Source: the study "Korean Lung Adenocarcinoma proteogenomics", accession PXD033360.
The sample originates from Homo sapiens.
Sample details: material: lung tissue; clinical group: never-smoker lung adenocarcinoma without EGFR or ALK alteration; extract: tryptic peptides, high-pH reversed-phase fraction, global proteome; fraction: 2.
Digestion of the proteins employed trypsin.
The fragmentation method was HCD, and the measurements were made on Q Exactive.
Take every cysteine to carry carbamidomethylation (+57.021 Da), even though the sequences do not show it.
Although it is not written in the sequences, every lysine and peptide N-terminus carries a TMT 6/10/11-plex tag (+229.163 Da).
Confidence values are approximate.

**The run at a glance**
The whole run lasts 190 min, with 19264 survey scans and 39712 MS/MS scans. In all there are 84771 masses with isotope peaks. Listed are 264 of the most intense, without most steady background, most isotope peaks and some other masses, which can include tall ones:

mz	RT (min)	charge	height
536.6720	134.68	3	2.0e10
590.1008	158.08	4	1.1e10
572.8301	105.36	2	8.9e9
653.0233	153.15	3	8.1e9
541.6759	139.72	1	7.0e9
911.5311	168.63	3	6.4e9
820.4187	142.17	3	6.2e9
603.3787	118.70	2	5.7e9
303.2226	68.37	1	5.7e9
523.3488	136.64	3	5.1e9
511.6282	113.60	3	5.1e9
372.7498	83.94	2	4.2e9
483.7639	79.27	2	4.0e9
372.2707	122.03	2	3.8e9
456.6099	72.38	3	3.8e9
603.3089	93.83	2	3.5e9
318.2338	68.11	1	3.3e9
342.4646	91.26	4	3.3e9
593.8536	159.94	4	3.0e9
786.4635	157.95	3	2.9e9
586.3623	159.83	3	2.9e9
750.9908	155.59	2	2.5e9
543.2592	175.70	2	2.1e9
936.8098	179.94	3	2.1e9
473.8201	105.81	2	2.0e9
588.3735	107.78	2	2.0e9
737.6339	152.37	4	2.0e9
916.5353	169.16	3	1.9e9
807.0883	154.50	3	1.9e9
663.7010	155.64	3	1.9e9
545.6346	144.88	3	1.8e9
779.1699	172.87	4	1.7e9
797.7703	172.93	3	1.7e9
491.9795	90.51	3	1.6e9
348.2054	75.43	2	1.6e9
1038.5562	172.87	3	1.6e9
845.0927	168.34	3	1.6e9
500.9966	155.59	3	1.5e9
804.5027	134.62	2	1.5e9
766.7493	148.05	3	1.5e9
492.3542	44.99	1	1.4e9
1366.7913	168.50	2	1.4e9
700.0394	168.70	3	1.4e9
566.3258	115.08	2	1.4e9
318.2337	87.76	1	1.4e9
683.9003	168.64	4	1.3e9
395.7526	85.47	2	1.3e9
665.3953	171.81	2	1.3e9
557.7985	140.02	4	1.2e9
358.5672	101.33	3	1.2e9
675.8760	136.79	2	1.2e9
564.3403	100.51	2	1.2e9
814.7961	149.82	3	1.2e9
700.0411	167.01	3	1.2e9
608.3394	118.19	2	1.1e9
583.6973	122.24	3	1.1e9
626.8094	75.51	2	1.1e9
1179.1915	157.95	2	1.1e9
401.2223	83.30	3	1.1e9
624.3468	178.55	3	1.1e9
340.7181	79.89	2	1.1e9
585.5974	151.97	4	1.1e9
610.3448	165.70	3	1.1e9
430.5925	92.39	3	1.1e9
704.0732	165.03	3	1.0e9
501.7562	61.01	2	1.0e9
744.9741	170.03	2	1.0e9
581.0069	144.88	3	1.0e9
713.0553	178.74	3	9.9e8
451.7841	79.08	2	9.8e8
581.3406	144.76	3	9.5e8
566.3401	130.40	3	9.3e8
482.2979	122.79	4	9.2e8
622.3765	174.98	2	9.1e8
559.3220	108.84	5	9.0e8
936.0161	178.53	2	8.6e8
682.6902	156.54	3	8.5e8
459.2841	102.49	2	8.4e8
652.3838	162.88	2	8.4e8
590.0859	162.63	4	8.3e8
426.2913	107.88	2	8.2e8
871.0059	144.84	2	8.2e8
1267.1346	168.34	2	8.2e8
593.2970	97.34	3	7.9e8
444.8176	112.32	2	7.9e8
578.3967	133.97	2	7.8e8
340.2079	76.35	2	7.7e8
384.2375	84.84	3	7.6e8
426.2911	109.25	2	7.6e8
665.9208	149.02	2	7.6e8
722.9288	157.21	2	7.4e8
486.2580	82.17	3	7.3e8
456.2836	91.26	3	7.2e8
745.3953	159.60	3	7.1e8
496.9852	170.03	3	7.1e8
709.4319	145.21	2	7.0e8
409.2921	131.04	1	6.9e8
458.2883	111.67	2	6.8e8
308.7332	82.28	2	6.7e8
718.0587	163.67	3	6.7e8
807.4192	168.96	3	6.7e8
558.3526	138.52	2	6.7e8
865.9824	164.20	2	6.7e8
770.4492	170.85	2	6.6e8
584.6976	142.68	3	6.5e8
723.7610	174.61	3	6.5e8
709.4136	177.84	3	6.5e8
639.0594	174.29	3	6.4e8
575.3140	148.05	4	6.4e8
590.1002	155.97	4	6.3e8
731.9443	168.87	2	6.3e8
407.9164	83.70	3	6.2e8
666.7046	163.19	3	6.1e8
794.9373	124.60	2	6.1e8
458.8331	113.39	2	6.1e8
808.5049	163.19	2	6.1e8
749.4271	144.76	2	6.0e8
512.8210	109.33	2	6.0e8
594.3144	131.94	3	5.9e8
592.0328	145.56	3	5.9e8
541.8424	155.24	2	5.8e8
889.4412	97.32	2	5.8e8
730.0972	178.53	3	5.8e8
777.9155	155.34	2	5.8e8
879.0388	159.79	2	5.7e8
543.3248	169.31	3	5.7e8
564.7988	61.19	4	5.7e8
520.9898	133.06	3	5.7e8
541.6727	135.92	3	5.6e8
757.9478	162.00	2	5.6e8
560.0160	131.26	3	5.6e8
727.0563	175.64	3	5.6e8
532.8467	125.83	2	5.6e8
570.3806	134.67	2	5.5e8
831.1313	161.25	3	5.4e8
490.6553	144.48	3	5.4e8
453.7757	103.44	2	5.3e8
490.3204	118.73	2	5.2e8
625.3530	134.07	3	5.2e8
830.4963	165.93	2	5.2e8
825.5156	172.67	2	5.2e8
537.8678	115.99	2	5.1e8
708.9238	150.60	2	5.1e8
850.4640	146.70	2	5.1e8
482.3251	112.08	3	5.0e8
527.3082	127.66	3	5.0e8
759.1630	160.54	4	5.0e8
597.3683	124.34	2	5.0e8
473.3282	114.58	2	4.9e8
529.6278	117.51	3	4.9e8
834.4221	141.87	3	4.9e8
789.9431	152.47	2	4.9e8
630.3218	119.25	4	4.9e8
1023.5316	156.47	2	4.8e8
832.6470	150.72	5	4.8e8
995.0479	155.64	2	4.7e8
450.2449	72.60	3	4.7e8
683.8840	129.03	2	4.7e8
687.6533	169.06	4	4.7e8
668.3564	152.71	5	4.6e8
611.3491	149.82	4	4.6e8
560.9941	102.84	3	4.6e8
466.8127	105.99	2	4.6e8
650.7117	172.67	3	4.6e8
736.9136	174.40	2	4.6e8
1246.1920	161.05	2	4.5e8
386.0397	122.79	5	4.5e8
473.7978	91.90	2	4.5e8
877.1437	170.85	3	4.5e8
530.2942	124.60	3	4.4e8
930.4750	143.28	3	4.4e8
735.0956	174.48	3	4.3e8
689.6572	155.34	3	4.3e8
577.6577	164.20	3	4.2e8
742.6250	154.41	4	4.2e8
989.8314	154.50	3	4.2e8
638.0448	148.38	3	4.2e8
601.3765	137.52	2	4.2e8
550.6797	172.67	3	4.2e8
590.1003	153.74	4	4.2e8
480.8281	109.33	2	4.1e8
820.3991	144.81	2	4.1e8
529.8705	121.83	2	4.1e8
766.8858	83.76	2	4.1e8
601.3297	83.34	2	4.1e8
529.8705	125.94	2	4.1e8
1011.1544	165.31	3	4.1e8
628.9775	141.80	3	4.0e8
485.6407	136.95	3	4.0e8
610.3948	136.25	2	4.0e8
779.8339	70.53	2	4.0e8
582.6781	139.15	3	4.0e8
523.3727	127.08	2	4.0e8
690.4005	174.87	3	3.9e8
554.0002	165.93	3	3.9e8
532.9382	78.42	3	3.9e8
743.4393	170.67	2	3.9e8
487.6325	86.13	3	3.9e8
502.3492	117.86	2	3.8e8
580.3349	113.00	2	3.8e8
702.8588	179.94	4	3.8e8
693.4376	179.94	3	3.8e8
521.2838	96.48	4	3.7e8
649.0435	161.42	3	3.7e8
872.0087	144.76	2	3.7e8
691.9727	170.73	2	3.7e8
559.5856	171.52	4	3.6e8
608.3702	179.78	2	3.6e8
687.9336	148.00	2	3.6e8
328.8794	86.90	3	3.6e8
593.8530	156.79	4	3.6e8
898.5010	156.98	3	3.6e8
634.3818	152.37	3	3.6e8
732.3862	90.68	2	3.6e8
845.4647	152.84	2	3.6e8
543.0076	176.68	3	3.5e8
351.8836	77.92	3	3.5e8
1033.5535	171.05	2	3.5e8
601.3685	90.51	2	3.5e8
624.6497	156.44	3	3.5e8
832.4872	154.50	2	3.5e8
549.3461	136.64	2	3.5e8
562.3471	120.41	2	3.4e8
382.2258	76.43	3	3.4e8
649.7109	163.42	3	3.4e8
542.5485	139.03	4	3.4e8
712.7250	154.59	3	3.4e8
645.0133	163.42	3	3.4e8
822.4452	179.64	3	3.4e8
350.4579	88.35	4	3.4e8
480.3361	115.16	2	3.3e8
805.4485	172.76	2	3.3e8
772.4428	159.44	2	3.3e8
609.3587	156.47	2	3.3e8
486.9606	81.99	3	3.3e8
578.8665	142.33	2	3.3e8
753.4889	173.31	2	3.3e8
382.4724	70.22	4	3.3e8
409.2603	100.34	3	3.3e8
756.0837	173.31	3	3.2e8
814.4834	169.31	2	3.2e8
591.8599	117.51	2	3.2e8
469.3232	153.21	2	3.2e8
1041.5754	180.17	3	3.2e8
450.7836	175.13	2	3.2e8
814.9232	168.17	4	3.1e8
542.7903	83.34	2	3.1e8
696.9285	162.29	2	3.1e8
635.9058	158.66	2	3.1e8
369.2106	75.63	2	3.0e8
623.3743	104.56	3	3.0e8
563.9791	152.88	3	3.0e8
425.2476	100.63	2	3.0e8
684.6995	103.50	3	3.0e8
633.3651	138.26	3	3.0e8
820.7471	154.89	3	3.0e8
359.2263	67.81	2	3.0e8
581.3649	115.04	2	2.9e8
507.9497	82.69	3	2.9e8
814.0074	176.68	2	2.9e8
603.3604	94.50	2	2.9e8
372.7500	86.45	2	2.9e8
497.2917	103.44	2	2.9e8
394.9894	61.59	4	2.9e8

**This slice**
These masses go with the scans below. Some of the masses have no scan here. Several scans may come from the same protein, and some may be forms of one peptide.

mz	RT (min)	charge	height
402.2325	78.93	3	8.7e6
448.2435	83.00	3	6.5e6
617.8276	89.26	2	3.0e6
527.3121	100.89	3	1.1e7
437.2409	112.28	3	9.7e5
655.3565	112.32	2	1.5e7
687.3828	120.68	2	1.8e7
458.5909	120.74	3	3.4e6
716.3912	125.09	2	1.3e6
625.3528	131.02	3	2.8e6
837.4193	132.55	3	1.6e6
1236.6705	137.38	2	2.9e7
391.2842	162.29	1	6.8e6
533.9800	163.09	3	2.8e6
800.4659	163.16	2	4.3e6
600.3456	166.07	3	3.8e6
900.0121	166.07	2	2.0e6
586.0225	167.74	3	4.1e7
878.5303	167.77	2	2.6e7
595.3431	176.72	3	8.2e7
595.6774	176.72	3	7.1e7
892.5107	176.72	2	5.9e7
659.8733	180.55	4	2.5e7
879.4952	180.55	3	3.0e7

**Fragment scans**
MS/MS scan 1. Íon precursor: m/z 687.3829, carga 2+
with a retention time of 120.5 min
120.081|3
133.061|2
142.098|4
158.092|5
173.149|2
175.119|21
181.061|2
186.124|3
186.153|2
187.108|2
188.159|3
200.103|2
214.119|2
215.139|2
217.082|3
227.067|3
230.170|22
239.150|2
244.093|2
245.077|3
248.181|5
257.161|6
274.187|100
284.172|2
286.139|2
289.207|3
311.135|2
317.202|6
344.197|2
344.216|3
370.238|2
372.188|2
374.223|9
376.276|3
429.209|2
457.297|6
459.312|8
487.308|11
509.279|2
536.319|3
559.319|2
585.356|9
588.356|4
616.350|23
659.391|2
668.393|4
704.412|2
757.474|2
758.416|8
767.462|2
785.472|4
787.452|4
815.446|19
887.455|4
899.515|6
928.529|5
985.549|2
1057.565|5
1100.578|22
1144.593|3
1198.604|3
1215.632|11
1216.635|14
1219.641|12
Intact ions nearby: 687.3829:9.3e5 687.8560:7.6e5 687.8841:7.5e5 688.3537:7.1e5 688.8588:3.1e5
Suggested sequence: SGIEAQLGDVR, 99%
Ion assignments:
- 158.092: y(1)-17
- 175.119: y(1)
- 200.103: internal-AQ
- 230.170: cleaved tag
- 257.161: y(2)-17
- 274.187: y(2)
- 286.139: internal-LGD
- 289.207: a(1)
- 317.202: b(1)
- 372.188: y(3)-17
- 374.223: b(2)
- 429.209: y(4)-17
- 459.312: a(3)
- 487.308: b(3)
- 559.319: y(5)
- 588.356: a(4)
- 616.350: b(4)
- 758.416: y(7)
- 787.452: a(6)
- 815.446: b(6)
- 887.455: y(8)
- 928.529: b(7)
- 985.549: b(8)
- 1057.565: y(10)
- 1100.578: b(9)

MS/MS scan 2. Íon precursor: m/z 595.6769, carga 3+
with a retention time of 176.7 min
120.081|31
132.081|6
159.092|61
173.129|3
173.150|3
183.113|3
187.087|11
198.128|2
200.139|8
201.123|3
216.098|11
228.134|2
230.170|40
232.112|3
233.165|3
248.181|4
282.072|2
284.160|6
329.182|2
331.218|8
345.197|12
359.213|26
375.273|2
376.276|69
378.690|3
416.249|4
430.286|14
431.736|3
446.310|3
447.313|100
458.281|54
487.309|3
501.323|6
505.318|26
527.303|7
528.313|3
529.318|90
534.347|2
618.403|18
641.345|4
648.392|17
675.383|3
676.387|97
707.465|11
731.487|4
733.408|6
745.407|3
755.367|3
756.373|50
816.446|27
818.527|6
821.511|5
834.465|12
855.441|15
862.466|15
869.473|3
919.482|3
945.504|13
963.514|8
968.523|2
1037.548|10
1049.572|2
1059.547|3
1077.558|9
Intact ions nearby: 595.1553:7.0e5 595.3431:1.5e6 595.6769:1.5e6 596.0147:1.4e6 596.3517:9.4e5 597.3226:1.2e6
Suggested sequence: EVAFWTNLFAK picked at isotope +1, 99%
Ion assignments:
- 120.081: imm(F)
- 159.092: imm(W)
- 200.139: internal-NL-28
- 216.098: internal-TN
- 228.134: internal-NL
- 230.170: cleaved tag
- 329.182: internal-TNL
- 331.218: a(1)
- 359.213: b(1)
- 376.276: y(1)
- 430.286: a(2)
- 447.313: y(2)
- 458.281: b(2)
- 501.323: a(3)
- 529.318: b(3)
- 648.392: a(4)
- 676.387: b(4)
- 707.465: y(4)
- 821.511: y(5)
- 862.466: b(5)
- 945.504: b(6)-18
- 963.514: b(6)
- 1059.547: b(7)-18
- 1077.558: b(7)

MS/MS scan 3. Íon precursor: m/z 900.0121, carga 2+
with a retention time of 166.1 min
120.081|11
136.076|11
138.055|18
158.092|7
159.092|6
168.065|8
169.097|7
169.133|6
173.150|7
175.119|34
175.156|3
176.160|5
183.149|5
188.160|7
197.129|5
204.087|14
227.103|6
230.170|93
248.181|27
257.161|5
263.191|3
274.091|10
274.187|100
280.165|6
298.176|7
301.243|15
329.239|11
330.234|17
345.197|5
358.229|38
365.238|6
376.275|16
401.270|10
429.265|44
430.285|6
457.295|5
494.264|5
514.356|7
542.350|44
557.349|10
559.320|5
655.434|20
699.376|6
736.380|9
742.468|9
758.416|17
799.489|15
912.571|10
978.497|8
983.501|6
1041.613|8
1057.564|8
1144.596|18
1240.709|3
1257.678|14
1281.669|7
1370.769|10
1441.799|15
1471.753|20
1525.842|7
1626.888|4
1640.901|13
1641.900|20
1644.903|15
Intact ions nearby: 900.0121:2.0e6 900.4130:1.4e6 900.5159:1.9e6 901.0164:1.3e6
Compared with scan 1, the neutral mass is about 425.26 Da heavier. Recurring here: scan 1's y(1), y(2), y(5), y(7) and y(10). Moved by the same mass: scan 1's b(1) to 742.468 (b(5) here), b(2) to 799.489 (b(6) here), b(3) to 912.571 (b(7) here), b(4) to 1041.613 (b(8) here), b(6) to 1240.709 (b(10) here).
Suggested sequence: QALISGIEAQLGDVR, 99%
Ion assignments:
- 158.092: y(1)-17
- 175.119: y(1)
- 230.170: cleaved tag
- 257.161: y(2)-17
- 274.187: y(2)
- 330.234: a(1)
- 358.229: b(1)
- 401.270: a(2)
- 429.265: b(2)
- 514.356: a(3)
- 542.350: b(3)
- 559.320: y(5)
- 655.434: b(4)
- 742.468: b(5)
- 758.416: y(7)
- 799.489: b(6)
- 912.571: b(7)
- 1041.613: b(8)
- 1057.564: y(10)
- 1144.596: y(11)
- 1240.709: b(10)
- 1257.678: y(12)
- 1370.769: y(13)
- 1441.799: y(14)
- 1525.842: b(13)

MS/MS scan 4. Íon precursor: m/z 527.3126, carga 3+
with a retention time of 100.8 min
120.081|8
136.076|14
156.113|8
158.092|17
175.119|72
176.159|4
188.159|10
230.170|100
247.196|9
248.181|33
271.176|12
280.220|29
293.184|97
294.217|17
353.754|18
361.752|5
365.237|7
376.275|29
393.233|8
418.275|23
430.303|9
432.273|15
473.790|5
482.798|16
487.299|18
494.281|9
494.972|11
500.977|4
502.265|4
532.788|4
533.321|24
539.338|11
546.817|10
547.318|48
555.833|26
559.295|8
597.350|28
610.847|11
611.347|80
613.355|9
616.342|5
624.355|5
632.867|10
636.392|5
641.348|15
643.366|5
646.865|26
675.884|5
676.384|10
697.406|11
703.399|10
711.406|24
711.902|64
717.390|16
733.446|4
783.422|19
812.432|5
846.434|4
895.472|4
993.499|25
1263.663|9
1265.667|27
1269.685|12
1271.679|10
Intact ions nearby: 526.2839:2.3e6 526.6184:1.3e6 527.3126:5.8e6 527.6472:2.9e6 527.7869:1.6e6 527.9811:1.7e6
Suggested sequence: KFETEQALR, 99%
Ion assignments:
- 120.081: imm(F)
- 158.092: y(1)-17
- 175.119: y(1)
- 230.170: cleaved tag
- 271.176: y(2)-17
- 294.217: b(1)^2
- 432.273: b(3)^2
- 473.790: b(4)-18^2
- 482.798: b(4)^2
- 487.299: y(4)
- 547.318: b(5)^2
- 611.347: b(6)^2
- 616.342: y(5)
- 646.865: b(7)^2
- 717.390: y(6)
- 846.434: y(7)
- 993.499: y(8)

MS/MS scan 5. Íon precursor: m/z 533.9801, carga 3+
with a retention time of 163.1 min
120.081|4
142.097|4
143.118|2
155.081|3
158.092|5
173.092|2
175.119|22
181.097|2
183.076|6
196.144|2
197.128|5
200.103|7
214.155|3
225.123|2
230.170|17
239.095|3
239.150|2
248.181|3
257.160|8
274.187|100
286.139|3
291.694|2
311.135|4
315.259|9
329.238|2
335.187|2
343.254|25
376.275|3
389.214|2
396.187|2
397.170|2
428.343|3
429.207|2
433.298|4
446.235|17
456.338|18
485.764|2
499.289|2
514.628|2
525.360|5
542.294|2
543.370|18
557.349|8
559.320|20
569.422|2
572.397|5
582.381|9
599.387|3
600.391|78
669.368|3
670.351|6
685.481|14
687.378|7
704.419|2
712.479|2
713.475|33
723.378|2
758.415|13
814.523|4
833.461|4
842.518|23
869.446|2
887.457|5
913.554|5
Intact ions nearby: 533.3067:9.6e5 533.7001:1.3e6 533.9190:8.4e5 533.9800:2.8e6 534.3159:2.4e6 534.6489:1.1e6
Against scan 3, the neutral mass is about 199.09 Da lighter. Shared peaks include that scan's y(1), y(2), y(5) and y(7). Moved by the same mass: scan 3's b(3) to 343.254 (b(1) here), b(4) to 456.338 (b(2) here), b(5) to 543.370 (b(3) here), b(6) to 600.391 (b(4) here), b(7) to 713.475 (b(5) here).
Suggested sequence: LISGIEAQLGDVR, 99%
Ion assignments:
- 158.092: y(1)-17
- 175.119: y(1)
- 200.103: internal-AQ
- 230.170: cleaved tag
- 257.160: y(2)-17
- 274.187: y(2)
- 286.139: internal-LGD
- 315.259: a(1)
- 335.187: y(6)-18^2
- 343.254: b(1)
- 389.214: y(3)
- 428.343: a(2)
- 429.207: y(4)-17
- 446.235: y(4)
- 456.338: b(2)
- 525.360: b(3)-18
- 542.294: y(5)-17
- 543.370: b(3)
- 559.320: y(5)
- 572.397: a(4)
- 582.381: b(4)-18
- 600.391: b(4)
- 669.368: y(6)-18
- 670.351: y(6)-17
- 685.481: a(5)
- 687.378: y(6)
- 713.475: b(5)
- 758.415: y(7)
- 814.523: a(6)
- 842.518: b(6)
- 869.446: y(8)-18
- 887.457: y(8)
- 913.554: b(7)

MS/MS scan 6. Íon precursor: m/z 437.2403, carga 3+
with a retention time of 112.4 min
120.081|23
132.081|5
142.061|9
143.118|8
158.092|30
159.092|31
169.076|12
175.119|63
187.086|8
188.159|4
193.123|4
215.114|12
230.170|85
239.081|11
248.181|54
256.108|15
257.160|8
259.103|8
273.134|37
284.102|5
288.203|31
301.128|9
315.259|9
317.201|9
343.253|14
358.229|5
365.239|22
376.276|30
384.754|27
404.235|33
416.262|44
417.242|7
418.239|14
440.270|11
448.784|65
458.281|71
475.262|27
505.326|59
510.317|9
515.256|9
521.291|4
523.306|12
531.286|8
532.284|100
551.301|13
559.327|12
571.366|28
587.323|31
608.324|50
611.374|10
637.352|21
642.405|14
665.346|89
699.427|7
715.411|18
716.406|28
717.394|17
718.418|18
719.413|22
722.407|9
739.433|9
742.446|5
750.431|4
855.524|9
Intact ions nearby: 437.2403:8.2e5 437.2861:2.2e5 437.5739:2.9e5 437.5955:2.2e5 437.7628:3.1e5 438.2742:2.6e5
Suggested sequence: SSFGGLGGGSVR, 99%
Ion assignments:
- 120.081: imm(F)
- 158.092: y(1)-17
- 175.119: y(1)
- 230.170: cleaved tag
- 257.160: y(2)-17
- 259.103: internal-GGGS
- 317.201: b(1)
- 404.235: b(2)
- 418.239: y(4)
- 475.262: y(5)
- 515.256: y(6)-17
- 523.306: a(3)
- 532.284: y(6)
- 551.301: b(3)
- 608.324: b(4)
- 637.352: a(5)
- 665.346: b(5)

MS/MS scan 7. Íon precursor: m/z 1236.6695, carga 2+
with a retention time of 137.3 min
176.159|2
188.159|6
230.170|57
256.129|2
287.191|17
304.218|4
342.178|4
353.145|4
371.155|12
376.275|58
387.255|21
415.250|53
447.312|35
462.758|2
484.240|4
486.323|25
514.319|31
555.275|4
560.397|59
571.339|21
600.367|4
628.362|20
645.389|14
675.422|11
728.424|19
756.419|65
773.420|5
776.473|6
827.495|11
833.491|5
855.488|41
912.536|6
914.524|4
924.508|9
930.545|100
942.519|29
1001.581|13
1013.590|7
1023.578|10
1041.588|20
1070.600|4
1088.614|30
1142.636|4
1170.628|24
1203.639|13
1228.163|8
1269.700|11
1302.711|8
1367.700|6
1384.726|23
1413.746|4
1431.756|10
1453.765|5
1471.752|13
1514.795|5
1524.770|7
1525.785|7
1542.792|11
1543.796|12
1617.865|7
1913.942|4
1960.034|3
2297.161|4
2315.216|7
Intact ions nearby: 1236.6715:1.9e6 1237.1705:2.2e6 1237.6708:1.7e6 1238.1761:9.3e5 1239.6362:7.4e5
Suggested sequence: GQVGGQVSVEVDSAPGTDLAK, 99%
Ion assignments:
- 230.170: cleaved tag
- 256.129: internal-SAP
- 287.191: b(1)
- 342.178: internal-QVGG
- 371.155: internal-DSAP
- 376.275: y(1)
- 387.255: a(2)
- 415.250: b(2)
- 447.312: y(2)
- 484.240: internal-PGTDL
- 486.323: a(3)
- 514.319: b(3)
- 555.275: internal-PGTDLA
- 560.397: y(3)
- 571.339: b(4)
- 600.367: a(5)
- 628.362: b(5)
- 675.422: y(4)
- 728.424: a(6)
- 756.419: b(6)
- 776.473: y(5)
- 827.495: a(7)
- 833.491: y(6)
- 855.488: b(7)
- 912.536: y(7)-18
- 914.524: a(8)
- 924.508: b(8)-18
- 930.545: y(7)
- 942.519: b(8)
- 1001.581: y(8)
- 1013.590: a(9)
- 1023.578: b(9)-18
- 1041.588: b(9)
- 1070.600: y(9)-18
- 1088.614: y(9)
- 1142.636: a(10)
- 1170.628: b(10)
- 1203.639: y(10)
- 1228.163: prec-17^2
- 1269.700: b(11)
- 1302.711: y(11)
- 1367.700: b(12)-17
- 1384.726: b(12)
- 1413.746: y(12)-18
- 1431.756: y(12)
- 1471.752: b(13)
- 1514.795: a(14)
- 1542.792: b(14)
- 1543.796: b(14) M+1
- 1617.865: y(14)

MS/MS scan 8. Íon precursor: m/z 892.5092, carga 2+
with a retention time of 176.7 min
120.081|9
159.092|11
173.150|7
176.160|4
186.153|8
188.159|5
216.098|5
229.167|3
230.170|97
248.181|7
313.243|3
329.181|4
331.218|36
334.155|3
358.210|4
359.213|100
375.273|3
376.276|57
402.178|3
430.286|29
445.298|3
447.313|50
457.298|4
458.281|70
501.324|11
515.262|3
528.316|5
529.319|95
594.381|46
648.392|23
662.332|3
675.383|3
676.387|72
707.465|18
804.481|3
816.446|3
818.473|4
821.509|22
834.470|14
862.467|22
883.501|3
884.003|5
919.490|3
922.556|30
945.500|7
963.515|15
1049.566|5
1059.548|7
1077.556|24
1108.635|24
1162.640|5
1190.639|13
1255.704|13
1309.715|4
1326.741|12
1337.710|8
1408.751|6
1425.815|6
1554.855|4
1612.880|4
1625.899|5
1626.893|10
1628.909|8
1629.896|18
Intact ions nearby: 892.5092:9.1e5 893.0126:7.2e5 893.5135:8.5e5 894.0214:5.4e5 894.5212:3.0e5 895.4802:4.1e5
Suggested sequence: EVAFWTNLFAK, 99%
Ion assignments:
- 120.081: imm(F)
- 159.092: imm(W)
- 216.098: internal-TN
- 230.170: cleaved tag
- 329.181: internal-TNL
- 331.218: a(1)
- 334.155: internal-FW
- 359.213: b(1)
- 376.276: y(1)
- 402.178: internal-WTN
- 430.286: a(2)
- 447.313: y(2)
- 458.281: b(2)
- 501.324: a(3)
- 515.262: internal-WTNL
- 529.319: b(3)
- 594.381: y(3)
- 648.392: a(4)
- 676.387: b(4)
- 707.465: y(4)
- 804.481: y(5)-17
- 821.509: y(5)
- 834.470: a(5)
- 862.467: b(5)
- 883.501: prec-18^2
- 884.003: prec-17^2
- 922.556: y(6)
- 945.500: b(6)-18
- 963.515: b(6)
- 1049.566: a(7)
- 1059.548: b(7)-18
- 1077.556: b(7)
- 1108.635: y(7)
- 1162.640: a(8)
- 1190.639: b(8)
- 1255.704: y(8)
- 1309.715: y(9)-17
- 1326.741: y(9)
- 1337.710: b(9)
- 1408.751: b(10)
- 1425.815: y(10)

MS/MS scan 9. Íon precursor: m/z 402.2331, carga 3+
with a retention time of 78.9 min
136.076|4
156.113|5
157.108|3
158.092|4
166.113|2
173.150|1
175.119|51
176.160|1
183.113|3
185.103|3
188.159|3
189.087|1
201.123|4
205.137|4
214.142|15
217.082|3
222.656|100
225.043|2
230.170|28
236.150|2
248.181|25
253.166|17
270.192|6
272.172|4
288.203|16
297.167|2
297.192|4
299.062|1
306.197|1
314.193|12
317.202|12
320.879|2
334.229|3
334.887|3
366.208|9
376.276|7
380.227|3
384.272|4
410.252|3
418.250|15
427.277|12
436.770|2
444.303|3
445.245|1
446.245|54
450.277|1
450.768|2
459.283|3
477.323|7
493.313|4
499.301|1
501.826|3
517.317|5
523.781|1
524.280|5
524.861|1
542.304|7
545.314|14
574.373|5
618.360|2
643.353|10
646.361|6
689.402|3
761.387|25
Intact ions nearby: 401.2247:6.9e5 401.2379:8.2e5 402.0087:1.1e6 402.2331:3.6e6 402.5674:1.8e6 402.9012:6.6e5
Suggested sequence: SEVTDLRR, 99%
Ion assignments:
- 157.108: y(1)-18
- 158.092: y(1)-17
- 166.113: y(2)^2
- 175.119: y(1)
- 183.113: internal-VT-18
- 189.087: internal-TD-28
- 201.123: internal-VT
- 214.142: y(3)-17^2
- 217.082: internal-TD
- 222.656: y(3)^2
- 230.170: cleaved tag
- 270.192: internal-LR
- 314.193: y(2)-17
- 317.202: b(1)
- 380.227: y(6)^2
- 418.250: a(2)
- 427.277: y(3)-17
- 444.303: y(3)
- 446.245: b(2)
- 517.317: a(3)
- 542.304: y(4)-17
- 545.314: b(3)
- 643.353: y(5)-17
- 646.361: b(4)
- 761.387: b(5)

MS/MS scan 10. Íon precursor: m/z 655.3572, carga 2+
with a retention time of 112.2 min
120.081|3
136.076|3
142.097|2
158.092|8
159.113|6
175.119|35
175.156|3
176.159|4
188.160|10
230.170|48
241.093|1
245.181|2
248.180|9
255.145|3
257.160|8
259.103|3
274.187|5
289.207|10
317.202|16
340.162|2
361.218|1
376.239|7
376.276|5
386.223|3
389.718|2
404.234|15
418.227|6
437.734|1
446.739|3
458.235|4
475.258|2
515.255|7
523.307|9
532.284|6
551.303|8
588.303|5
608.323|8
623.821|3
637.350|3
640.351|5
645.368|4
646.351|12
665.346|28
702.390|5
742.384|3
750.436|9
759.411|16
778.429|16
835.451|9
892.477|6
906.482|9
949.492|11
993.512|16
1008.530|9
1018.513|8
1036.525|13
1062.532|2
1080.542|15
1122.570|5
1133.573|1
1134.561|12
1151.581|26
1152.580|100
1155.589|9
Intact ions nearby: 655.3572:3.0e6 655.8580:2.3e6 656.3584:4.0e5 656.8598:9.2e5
The same neutral mass as scan 6, in a different charge state and at about the same time. Recurring here: scan 6's b(1), b(2), b(3), b(4), b(5), y(1), y(5) and y(6).
Suggested sequence: SSFGGLGGGSVR, 99%
Ion assignments:
- 120.081: imm(F)
- 158.092: y(1)-17
- 175.119: y(1)
- 230.170: cleaved tag
- 257.160: y(2)-17
- 259.103: internal-GGGS
- 274.187: y(2)
- 289.207: a(1)
- 317.202: b(1)
- 361.218: y(3)
- 376.239: a(2)
- 386.223: b(2)-18
- 404.234: b(2)
- 458.235: y(5)-17
- 475.258: y(5)
- 515.255: y(6)-17
- 523.307: a(3)
- 532.284: y(6)
- 551.303: b(3)
- 608.323: b(4)
- 637.350: a(5)
- 645.368: y(7)
- 646.351: prec-18^2
- 665.346: b(5)
- 702.390: y(8)
- 742.384: y(9)-17
- 750.436: a(6)
- 759.411: y(9)
- 778.429: b(6)
- 835.451: b(7)
- 892.477: b(8)
- 906.482: y(10)
- 949.492: b(9)
- 993.512: y(11)
- 1008.530: a(10)
- 1018.513: b(10)-18
- 1036.525: b(10)

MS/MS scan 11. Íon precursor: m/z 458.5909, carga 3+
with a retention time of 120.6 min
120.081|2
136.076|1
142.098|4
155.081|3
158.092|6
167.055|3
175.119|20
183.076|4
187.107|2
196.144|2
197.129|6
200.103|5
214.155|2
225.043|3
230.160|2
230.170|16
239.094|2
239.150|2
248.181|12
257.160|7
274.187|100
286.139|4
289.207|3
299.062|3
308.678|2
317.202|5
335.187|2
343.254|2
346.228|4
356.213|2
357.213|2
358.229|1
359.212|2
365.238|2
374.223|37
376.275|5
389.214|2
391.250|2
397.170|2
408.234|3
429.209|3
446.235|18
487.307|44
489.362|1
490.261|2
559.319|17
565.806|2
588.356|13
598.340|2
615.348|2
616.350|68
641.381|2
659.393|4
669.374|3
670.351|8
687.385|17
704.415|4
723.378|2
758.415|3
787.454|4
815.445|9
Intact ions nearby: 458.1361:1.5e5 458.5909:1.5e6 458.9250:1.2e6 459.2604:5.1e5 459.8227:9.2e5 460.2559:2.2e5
The same neutral mass as scan 1, in a different charge state and at about the same time. The peaks in common include that scan's b(2), b(3), b(4), b(6), y(1), y(2), y(5) and y(7).
Suggested sequence: SGIEAQLGDVR, 99%
Ion assignments:
- 158.092: y(1)-17
- 175.119: y(1)
- 200.103: internal-AQ
- 230.170: cleaved tag
- 257.160: y(2)-17
- 274.187: y(2)
- 286.139: internal-LGD
- 289.207: a(1)
- 317.202: b(1)
- 335.187: y(6)-18^2
- 346.228: a(2)
- 356.213: b(2)-18
- 374.223: b(2)
- 389.214: y(3)
- 429.209: y(4)-17
- 446.235: y(4)
- 487.307: b(3)
- 559.319: y(5)
- 588.356: a(4)
- 598.340: b(4)-18
- 616.350: b(4)
- 659.393: a(5)
- 669.374: b(5)-18
- 670.351: y(6)-17
- 687.385: b(5)
- 758.415: y(7)
- 787.454: a(6)
- 815.445: b(6)

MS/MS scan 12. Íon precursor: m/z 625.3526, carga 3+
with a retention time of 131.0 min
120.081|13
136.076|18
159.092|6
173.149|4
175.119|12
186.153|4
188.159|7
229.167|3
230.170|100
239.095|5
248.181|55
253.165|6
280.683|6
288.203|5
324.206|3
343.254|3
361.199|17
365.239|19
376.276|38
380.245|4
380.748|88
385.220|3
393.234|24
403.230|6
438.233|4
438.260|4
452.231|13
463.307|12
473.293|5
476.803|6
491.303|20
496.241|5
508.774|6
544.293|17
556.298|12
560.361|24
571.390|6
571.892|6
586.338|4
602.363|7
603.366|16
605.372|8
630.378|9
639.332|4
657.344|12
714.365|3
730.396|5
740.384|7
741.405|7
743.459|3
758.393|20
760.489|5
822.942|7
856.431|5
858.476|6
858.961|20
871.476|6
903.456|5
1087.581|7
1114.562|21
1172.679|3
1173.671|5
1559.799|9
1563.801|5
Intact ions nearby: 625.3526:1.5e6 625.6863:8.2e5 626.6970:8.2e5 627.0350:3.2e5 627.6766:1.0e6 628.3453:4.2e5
Suggested sequence: YYTTIQDLRDK, 99%
Ion assignments:
- 136.076: imm(Y)
- 230.170: cleaved tag
- 324.206: y(3)^2
- 365.239: a(1)
- 376.276: y(1)
- 380.748: y(4)^2
- 385.220: internal-DLR
- 393.234: b(1)
- 438.260: y(5)^2
- 473.293: y(2)-18
- 491.303: y(2)
- 556.298: b(2)
- 630.378: y(3)-17
- 639.332: b(3)-18
- 657.344: b(3)
- 730.396: a(4)
- 740.384: b(4)-18
- 741.405: y(10)^2
- 743.459: y(4)-17
- 758.393: b(4)
- 760.489: y(4)
- 871.476: b(5)
- 1114.562: b(7)

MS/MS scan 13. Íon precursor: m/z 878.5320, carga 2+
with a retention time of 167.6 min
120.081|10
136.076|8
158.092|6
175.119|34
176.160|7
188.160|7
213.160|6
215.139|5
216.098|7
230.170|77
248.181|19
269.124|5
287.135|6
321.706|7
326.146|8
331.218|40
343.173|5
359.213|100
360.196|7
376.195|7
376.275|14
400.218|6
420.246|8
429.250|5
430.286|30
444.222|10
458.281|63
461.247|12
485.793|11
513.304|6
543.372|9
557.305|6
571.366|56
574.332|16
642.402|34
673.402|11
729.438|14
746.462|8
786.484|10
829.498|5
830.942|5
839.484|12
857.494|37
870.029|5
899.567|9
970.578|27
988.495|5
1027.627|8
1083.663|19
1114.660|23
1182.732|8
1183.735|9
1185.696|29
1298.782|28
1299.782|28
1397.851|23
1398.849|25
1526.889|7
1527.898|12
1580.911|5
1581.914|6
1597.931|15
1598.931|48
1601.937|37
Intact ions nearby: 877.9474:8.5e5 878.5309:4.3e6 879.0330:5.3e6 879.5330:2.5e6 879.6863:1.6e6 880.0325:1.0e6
Suggested sequence: EVLASQLLVLTGQR, 99%
Ion assignments:
- 158.092: y(1)-17
- 175.119: y(1)
- 213.160: internal-VL
- 215.139: internal-LT
- 216.098: internal-SQ
- 230.170: cleaved tag
- 269.124: internal-ASQ-18
- 287.135: internal-ASQ
- 331.218: a(1)
- 343.173: y(3)-17
- 359.213: b(1)
- 360.196: y(3)
- 400.218: internal-LASQ
- 430.286: a(2)
- 444.222: y(4)-17
- 458.281: b(2)
- 461.247: y(4)
- 543.372: a(3)
- 557.305: y(5)-17
- 571.366: b(3)
- 574.332: y(5)
- 642.402: b(4)
- 673.402: y(6)
- 729.438: b(5)
- 786.484: y(7)
- 829.498: a(6)
- 839.484: b(6)-18
- 857.494: b(6)
- 899.567: y(8)
- 970.578: b(7)
- 1027.627: y(9)
- 1083.663: b(8)
- 1114.660: y(10)
- 1182.732: b(9)
- 1183.735: b(9) M+1
- 1185.696: y(11)
- 1298.782: y(12)
- 1299.782: y(12) M+1
- 1397.851: y(13)
- 1398.849: y(13) M+1

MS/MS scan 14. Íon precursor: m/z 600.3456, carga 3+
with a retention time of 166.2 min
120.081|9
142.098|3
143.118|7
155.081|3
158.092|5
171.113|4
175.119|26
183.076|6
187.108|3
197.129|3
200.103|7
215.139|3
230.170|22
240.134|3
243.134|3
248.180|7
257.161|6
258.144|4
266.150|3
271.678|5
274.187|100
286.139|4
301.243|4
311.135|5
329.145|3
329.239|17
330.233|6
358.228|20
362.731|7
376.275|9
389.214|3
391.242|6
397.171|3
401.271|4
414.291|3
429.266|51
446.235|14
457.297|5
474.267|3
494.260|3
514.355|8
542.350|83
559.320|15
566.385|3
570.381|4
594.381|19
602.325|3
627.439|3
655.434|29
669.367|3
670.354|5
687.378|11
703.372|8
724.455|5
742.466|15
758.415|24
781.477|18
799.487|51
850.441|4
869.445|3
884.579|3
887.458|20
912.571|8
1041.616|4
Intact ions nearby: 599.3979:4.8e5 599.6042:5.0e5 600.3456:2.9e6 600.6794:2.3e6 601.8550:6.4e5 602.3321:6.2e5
The same neutral mass as scan 3, in a different charge state and at about the same time. Recurring here: that scan's b(5), b(6), b(7), b(8), y(1), y(2), y(5) and y(7).
Suggested sequence: QALISGIEAQLGDVR, 99%
Ion assignments:
- 143.118: internal-GI-28
- 158.092: y(1)-17
- 171.113: internal-GI
- 175.119: y(1)
- 200.103: internal-AQ
- 215.139: internal-IE-28
- 230.170: cleaved tag
- 240.134: internal-ISG-18
- 243.134: internal-IE
- 257.161: y(2)-17
- 258.144: internal-ISG
- 274.187: y(2)
- 286.139: internal-LGD
- 311.135: internal-EAQ-18
- 329.145: internal-EAQ
- 330.233: a(1)
- 358.228: b(1)
- 389.214: y(3)
- 401.271: a(2)
- 429.266: b(2)
- 446.235: y(4)
- 514.355: a(3)
- 542.350: b(3)
- 559.320: y(5)
- 627.439: a(4)
- 655.434: b(4)
- 669.367: y(6)-18
- 670.354: y(6)-17
- 687.378: y(6)
- 724.455: b(5)-18
- 742.466: b(5)
- 758.415: y(7)
- 781.477: b(6)-18
- 799.487: b(6)
- 869.445: y(8)-18
- 884.579: a(7)
- 887.458: y(8)
- 912.571: b(7)
- 1041.616: b(8)

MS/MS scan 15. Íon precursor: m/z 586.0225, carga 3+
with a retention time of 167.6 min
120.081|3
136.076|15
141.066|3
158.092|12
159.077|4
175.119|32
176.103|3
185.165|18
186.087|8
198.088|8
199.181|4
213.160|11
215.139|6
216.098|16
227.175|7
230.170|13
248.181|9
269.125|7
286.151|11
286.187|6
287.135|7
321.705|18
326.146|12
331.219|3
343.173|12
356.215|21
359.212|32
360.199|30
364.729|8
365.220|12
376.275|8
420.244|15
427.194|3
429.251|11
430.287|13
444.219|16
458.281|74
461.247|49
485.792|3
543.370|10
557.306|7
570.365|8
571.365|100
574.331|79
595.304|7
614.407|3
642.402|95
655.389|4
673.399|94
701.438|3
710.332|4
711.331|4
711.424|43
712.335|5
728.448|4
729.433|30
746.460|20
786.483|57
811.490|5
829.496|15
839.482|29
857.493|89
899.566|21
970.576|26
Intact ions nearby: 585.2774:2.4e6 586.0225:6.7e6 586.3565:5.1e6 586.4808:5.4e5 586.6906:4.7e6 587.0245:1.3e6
Same neutral mass as scan 13, at another charge and at about the same time. Shared peaks include scan 13's b(7), y(1), y(3), y(4), y(5), y(6), y(7) and y(8).
Suggested sequence: EVLASQLLVLTGQR, 99%
Ion assignments:
- 141.066: internal-AS-18
- 158.092: y(1)-17
- 159.077: internal-AS
- 175.119: y(1)
- 185.165: internal-VL-28
- 186.087: internal-GQ
- 198.088: internal-SQ-18
- 199.181: internal-LL-28
- 213.160: internal-VL
- 215.139: internal-LT
- 216.098: internal-SQ
- 227.175: internal-LL
- 230.170: cleaved tag
- 269.125: internal-ASQ-18
- 286.151: y(2)-17
- 287.135: internal-ASQ
- 331.219: a(1)
- 343.173: y(3)-17
- 359.212: b(1)
- 360.199: y(3)
- 430.287: a(2)
- 444.219: y(4)-17
- 458.281: b(2)
- 461.247: y(4)
- 543.370: a(3)
- 557.306: y(5)-17
- 571.365: b(3)
- 574.331: y(5)
- 614.407: a(4)
- 642.402: b(4)
- 655.389: y(6)-18
- 673.399: y(6)
- 701.438: a(5)
- 711.424: b(5)-18
- 729.433: b(5)
- 786.483: y(7)
- 829.496: a(6)
- 839.482: b(6)-18
- 857.493: b(6)
- 899.566: y(8)
- 970.576: b(7)

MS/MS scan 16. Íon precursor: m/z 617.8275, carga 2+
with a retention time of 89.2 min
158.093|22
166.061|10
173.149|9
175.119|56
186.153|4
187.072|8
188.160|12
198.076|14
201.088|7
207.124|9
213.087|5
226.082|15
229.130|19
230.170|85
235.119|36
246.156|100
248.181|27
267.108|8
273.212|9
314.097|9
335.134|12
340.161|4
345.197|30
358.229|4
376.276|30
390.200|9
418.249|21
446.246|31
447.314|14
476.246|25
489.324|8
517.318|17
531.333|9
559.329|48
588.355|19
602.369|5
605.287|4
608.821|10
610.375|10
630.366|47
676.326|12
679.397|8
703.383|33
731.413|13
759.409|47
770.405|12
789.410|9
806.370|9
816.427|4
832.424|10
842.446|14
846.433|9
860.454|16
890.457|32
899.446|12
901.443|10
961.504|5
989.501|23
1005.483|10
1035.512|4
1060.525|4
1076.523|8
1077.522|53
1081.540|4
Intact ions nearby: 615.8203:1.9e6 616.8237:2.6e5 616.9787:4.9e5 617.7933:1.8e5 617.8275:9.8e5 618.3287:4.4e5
Suggested sequence: DTLAETEAR, 99%
Ion assignments:
- 158.093: y(1)-17
- 175.119: y(1)
- 201.088: internal-AE
- 229.130: y(2)-17
- 230.170: cleaved tag
- 246.156: y(2)
- 345.197: b(1)
- 418.249: a(2)
- 446.246: b(2)
- 476.246: y(4)
- 531.333: a(3)
- 559.329: b(3)
- 602.369: a(4)
- 605.287: y(5)
- 608.821: prec-18^2
- 630.366: b(4)
- 676.326: y(6)
- 731.413: a(5)
- 759.409: b(5)
- 789.410: y(7)
- 842.446: b(6)-18
- 860.454: b(6)
- 890.457: y(8)
- 961.504: a(7)
- 989.501: b(7)

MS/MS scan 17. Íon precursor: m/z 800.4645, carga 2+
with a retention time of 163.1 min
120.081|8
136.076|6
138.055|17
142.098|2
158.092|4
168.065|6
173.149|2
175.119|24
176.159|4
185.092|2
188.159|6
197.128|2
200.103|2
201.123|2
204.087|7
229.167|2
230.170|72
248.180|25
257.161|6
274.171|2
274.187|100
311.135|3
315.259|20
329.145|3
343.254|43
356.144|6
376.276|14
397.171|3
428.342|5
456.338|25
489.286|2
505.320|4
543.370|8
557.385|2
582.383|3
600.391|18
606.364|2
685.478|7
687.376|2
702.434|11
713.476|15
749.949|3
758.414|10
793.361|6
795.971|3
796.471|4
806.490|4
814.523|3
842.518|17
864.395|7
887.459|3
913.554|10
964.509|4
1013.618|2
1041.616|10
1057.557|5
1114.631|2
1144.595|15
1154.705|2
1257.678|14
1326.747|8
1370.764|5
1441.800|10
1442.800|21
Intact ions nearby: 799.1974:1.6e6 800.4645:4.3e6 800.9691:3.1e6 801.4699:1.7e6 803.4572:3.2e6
The same neutral mass as scan 5, at another charge and at about the same time. Recurring here: that scan's b(5), b(6), b(7), y(1), y(2), y(6), y(7) and y(8).
Suggested sequence: LISGIEAQLGDVR, 99%
Ion assignments:
- 158.092: y(1)-17
- 175.119: y(1)
- 200.103: internal-AQ
- 201.123: internal-IS
- 230.170: cleaved tag
- 257.161: y(2)-17
- 274.187: y(2)
- 311.135: internal-EAQ-18
- 315.259: a(1)
- 329.145: internal-EAQ
- 343.254: b(1)
- 428.342: a(2)
- 456.338: b(2)
- 543.370: b(3)
- 582.383: b(4)-18
- 600.391: b(4)
- 685.478: a(5)
- 687.376: y(6)
- 713.476: b(5)
- 758.414: y(7)
- 814.523: a(6)
- 842.518: b(6)
- 887.459: y(8)
- 913.554: b(7)
- 1013.618: a(8)
- 1041.616: b(8)
- 1057.557: y(10)
- 1144.595: y(11)
- 1154.705: b(9)
- 1257.678: y(12)
- 1326.747: b(11)

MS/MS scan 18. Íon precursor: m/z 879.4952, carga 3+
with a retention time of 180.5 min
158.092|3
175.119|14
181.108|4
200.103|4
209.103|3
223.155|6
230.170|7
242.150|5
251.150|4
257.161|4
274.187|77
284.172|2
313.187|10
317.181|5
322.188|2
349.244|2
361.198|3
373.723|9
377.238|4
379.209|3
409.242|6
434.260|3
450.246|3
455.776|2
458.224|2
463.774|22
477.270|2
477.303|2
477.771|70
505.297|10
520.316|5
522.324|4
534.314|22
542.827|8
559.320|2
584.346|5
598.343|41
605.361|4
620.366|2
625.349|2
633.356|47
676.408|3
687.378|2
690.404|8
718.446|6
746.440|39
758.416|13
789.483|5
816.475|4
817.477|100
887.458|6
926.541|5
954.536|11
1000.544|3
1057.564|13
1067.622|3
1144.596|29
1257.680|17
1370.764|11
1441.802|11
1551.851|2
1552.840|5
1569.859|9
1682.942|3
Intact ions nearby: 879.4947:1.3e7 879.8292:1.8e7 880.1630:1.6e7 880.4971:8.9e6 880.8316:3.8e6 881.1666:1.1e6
Against scan 14, this peptide measures about 837.45 Da heavier. Recurring here: that scan's y(1), y(2), y(5), y(6), y(7) and y(8).
Suggested sequence: FGAQLAHIQALISGIEAQLGDVR, 99%
Ion assignments:
- 158.092: y(1)-17
- 175.119: y(1)
- 181.108: internal-AH-28
- 200.103: internal-AQ
- 209.103: internal-AH
- 223.155: internal-HI-28
- 230.170: cleaved tag
- 242.150: internal-QL
- 251.150: internal-HI
- 257.161: y(2)-17
- 274.187: y(2)
- 313.187: internal-AQL
- 322.188: internal-LAH
- 349.244: a(1)
- 377.238: b(1)
- 379.209: internal-HIQ
- 434.260: b(2)
- 450.246: internal-QLAH
- 477.303: a(3)
- 477.771: b(7)^2
- 505.297: b(3)
- 534.314: b(8)^2
- 559.320: y(5)
- 598.343: b(9)^2
- 605.361: a(4)
- 625.349: b(10)-17^2
- 633.356: b(4)
- 687.378: y(6)
- 690.404: b(11)^2
- 718.446: a(5)
- 746.440: b(5)
- 758.416: y(7)
- 789.483: a(6)
- 817.477: b(6)
- 887.458: y(8)
- 926.541: a(7)
- 954.536: b(7)
- 1000.544: y(9)
- 1057.564: y(10)
- 1067.622: b(8)
- 1144.596: y(11)
- 1257.680: y(12)
- 1370.764: y(13)
- 1441.802: y(14)
- 1551.851: y(15)-18
- 1552.840: y(15)-17
- 1569.859: y(15)
- 1682.942: y(16)

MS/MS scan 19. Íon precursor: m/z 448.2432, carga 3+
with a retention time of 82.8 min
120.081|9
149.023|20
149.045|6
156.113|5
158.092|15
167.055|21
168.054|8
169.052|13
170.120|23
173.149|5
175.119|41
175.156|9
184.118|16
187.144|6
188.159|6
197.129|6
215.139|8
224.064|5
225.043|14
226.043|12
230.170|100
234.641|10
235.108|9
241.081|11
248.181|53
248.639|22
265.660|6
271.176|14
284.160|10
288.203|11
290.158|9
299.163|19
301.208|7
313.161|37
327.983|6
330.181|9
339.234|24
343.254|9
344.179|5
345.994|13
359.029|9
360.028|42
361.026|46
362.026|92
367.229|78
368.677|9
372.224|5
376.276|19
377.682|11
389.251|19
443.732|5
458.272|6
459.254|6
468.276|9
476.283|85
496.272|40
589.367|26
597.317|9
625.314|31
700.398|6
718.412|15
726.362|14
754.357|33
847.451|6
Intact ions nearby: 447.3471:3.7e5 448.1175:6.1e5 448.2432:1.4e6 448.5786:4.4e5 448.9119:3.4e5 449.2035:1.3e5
Suggested sequence: HEEEISTLR, 99%
Ion assignments:
- 158.092: y(1)-17
- 175.119: y(1)
- 184.118: b(1)^2
- 187.144: internal-TL-28
- 197.129: internal-TL-18
- 215.139: internal-TL
- 230.170: cleaved tag
- 248.639: b(2)^2
- 271.176: y(2)-17
- 288.203: y(2)
- 313.161: b(3)^2
- 339.234: a(1)
- 367.229: b(1)
- 368.677: b(4)-18^2
- 372.224: y(3)-17
- 377.682: b(4)^2
- 389.251: y(3)
- 458.272: y(4)-18
- 459.254: y(4)-17
- 468.276: a(2)
- 476.283: y(4)
- 496.272: b(2)
- 589.367: y(5)
- 597.317: a(3)
- 625.314: b(3)
- 700.398: y(6)-18
- 718.412: y(6)
- 726.362: a(4)
- 754.357: b(4)
- 847.451: y(7)

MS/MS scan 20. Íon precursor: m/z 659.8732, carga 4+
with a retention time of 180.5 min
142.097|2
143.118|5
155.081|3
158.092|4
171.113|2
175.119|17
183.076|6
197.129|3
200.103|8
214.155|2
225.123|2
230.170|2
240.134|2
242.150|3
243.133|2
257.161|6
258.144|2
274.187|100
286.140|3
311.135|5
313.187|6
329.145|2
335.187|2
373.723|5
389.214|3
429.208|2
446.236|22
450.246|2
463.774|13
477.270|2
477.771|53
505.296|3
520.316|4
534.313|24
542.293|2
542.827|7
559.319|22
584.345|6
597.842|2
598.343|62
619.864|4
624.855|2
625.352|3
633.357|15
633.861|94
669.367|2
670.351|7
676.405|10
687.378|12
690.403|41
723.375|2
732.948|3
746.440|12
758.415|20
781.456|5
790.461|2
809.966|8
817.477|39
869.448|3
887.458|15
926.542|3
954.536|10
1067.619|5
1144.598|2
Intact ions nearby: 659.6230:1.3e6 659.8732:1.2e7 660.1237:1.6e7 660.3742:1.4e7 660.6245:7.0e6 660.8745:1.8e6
The same neutral mass as scan 18, at another charge and at about the same time. Shared peaks include scan 18's b(11)^2, y(1), y(2), y(5), y(6), y(7), y(8) and y(11).
Suggested sequence: FGAQLAHIQALISGIEAQLGDVR, 99%
Ion assignments:
- 143.118: internal-GI-28
- 158.092: y(1)-17
- 171.113: internal-GI
- 175.119: y(1)
- 200.103: internal-AQ
- 214.155: internal-QL-28
- 225.123: internal-IE-18
- 230.170: cleaved tag
- 240.134: internal-ISG-18
- 242.150: internal-QL
- 243.133: internal-IE
- 257.161: y(2)-17
- 258.144: internal-ISG
- 274.187: y(2)
- 286.140: internal-LGD
- 311.135: internal-EAQ-18
- 313.187: internal-AQL
- 329.145: internal-EAQ
- 335.187: y(6)-18^2
- 389.214: y(3)
- 429.208: y(4)-17
- 446.236: y(4)
- 450.246: internal-QLAH
- 477.771: b(7)^2
- 505.296: b(3)
- 534.313: b(8)^2
- 542.293: y(5)-17
- 559.319: y(5)
- 598.343: b(9)^2
- 624.855: b(10)-18^2
- 625.352: b(10)-17^2
- 633.357: b(4)
- 633.861: b(10)^2
- 669.367: y(6)-18
- 670.351: y(6)-17
- 687.378: y(6)
- 690.403: b(11)^2
- 746.440: b(5)
- 758.415: y(7)
- 781.456: b(13)-18^2
- 790.461: b(13)^2
- 809.966: b(14)-18^2
- 817.477: b(6)
- 869.448: y(8)-18
- 887.458: y(8)
- 926.542: a(7)
- 954.536: b(7)
- 1067.619: b(8)
- 1144.598: y(11)

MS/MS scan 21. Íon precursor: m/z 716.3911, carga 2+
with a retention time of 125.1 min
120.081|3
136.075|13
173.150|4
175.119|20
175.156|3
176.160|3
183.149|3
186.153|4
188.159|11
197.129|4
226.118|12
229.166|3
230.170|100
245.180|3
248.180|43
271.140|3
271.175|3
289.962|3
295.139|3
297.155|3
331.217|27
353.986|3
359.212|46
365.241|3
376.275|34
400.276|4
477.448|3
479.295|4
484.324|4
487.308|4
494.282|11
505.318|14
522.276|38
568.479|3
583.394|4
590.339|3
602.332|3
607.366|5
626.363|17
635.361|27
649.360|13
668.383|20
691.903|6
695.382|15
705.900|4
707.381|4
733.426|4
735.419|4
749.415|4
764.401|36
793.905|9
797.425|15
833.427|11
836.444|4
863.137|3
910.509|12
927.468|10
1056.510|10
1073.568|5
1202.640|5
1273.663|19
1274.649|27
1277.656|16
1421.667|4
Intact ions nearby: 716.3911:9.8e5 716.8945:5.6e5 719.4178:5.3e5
Suggested sequence: EYLEYEK, 99%
Ion assignments:
- 136.075: imm(Y)
- 230.170: cleaved tag
- 331.217: a(1)
- 359.212: b(1)
- 376.275: y(1)
- 487.308: y(2)-18
- 494.282: a(2)
- 505.318: y(2)
- 522.276: b(2)
- 607.366: a(3)
- 635.361: b(3)
- 668.383: y(3)
- 707.381: prec-18^2
- 764.401: b(4)
- 797.425: y(4)
- 910.509: y(5)
- 927.468: b(5)
- 1056.510: b(6)
- 1073.568: y(6)

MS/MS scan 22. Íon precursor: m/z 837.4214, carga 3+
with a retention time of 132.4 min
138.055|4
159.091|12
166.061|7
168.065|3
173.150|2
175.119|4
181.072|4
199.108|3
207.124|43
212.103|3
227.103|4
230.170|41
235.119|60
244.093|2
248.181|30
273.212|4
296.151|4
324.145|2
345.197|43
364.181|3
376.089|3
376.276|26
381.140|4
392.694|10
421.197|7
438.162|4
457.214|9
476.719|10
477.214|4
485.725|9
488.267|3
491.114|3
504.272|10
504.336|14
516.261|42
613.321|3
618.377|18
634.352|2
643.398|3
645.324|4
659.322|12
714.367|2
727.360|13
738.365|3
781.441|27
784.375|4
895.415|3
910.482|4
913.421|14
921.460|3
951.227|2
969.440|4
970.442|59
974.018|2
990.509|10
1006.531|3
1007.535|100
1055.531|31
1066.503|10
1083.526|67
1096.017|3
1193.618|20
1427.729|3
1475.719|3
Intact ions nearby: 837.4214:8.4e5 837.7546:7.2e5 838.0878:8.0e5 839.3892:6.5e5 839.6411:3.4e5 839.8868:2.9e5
Suggested sequence: N[Deamidated]GNPNGEGLPHWPEYNQK, 98%
Ion assignments:
- 159.091: imm(W)
- 199.108: internal-PE-28
- 207.124: internal-PH-28
- 212.103: internal-NP
- 227.103: internal-PE
- 230.170: cleaved tag
- 235.119: internal-PH
- 244.093: internal-GEG
- 296.151: internal-HW-28
- 324.145: internal-HW
- 345.197: b(1)
- 376.276: y(1)
- 421.197: internal-PHW
- 488.267: a(3)
- 504.272: y(6)^2
- 504.336: y(2)
- 516.261: b(3)
- 618.377: y(3)
- 659.322: b(11)^2
- 714.367: y(9)^2
- 727.360: b(5)
- 781.441: y(4)
- 784.375: b(6)
- 895.415: b(7)-18
- 910.482: y(5)
- 913.421: b(7)
- 970.442: b(8)
- 990.509: y(6)-17
- 1007.535: y(6)
- 1055.531: a(9)
- 1066.503: b(9)-17
- 1083.526: b(9)
- 1193.618: y(7)
- 1427.729: y(9)

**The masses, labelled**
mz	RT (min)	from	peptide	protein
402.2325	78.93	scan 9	SEVTDLRR	KRT19 (or a close relative)
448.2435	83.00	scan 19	HEEEISTLR	KRT19 (or a close relative)
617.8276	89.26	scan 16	DTLAETEAR	KRT19 (or a close relative)
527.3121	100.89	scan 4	KFETEQALR	KRT19 (or a close relative)
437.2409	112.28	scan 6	SSFGGLGGGSVR	KRT19 (or a close relative)
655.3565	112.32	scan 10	SSFGGLGGGSVR	KRT19 (or a close relative)
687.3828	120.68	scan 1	SGIEAQLGDVR	KRT19 (or a close relative)
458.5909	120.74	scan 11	SGIEAQLGDVR	KRT19 (or a close relative)
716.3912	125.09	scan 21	EYLEYEK	RAB3GAP2 (or a close relative)
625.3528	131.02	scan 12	YYTTIQDLRDK	KRT19 (or a close relative)
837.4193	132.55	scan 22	N[Deamidated]GNPNGEGLPHWPEYNQK	CES1
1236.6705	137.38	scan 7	GQVGGQVSVEVDSAPGTDLAK	KRT19 (or a close relative)
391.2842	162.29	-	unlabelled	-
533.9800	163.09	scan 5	LISGIEAQLGDVR	KRT19 (or a close relative)
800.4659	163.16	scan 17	LISGIEAQLGDVR	KRT19 (or a close relative)
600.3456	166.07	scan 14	QALISGIEAQLGDVR	KRT19 (or a close relative)
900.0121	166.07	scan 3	QALISGIEAQLGDVR	KRT19 (or a close relative)
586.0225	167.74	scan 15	EVLASQLLVLTGQR	RAB3GAP2
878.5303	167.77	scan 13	EVLASQLLVLTGQR	RAB3GAP2
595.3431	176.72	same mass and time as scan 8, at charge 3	EVAFWTNLFAK	CES1
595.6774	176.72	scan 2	EVAFWTNLFAK picked at isotope +1	CES1
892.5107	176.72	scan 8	EVAFWTNLFAK	CES1
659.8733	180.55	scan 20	FGAQLAHIQALISGIEAQLGDVR	KRT19 (or a close relative)
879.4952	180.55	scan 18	FGAQLAHIQALISGIEAQLGDVR	KRT19 (or a close relative)

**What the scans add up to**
- Scans 1, 3, 4, 5, 6, 7, 9, 10, 11, 12, 14, 16, 17, 18, 19 and 20: 11 peptides of Keratin, type I cytoskeletal 19 (KRT19, P08727). These scans cover residues 13-24, 130-140, 168-176, 218-247, 294-301 and 322-353 of its 400 residues. 2 of the peptides could also come from a close relative.
- Scans 2, 8 and 22: 2 peptides of Liver carboxylesterase 1 (CES1, P23141). These scans cover residues 506-523 and 543-553 of its 567 residues.
- Scans 13, 15 and 21: 2 peptides of Rab3 GTPase-activating protein non-catalytic subunit (RAB3GAP2, Q9H2M9). These scans cover residues 715-721 and 1298-1311 of its 1393 residues. 1 of the peptides could also come from a close relative.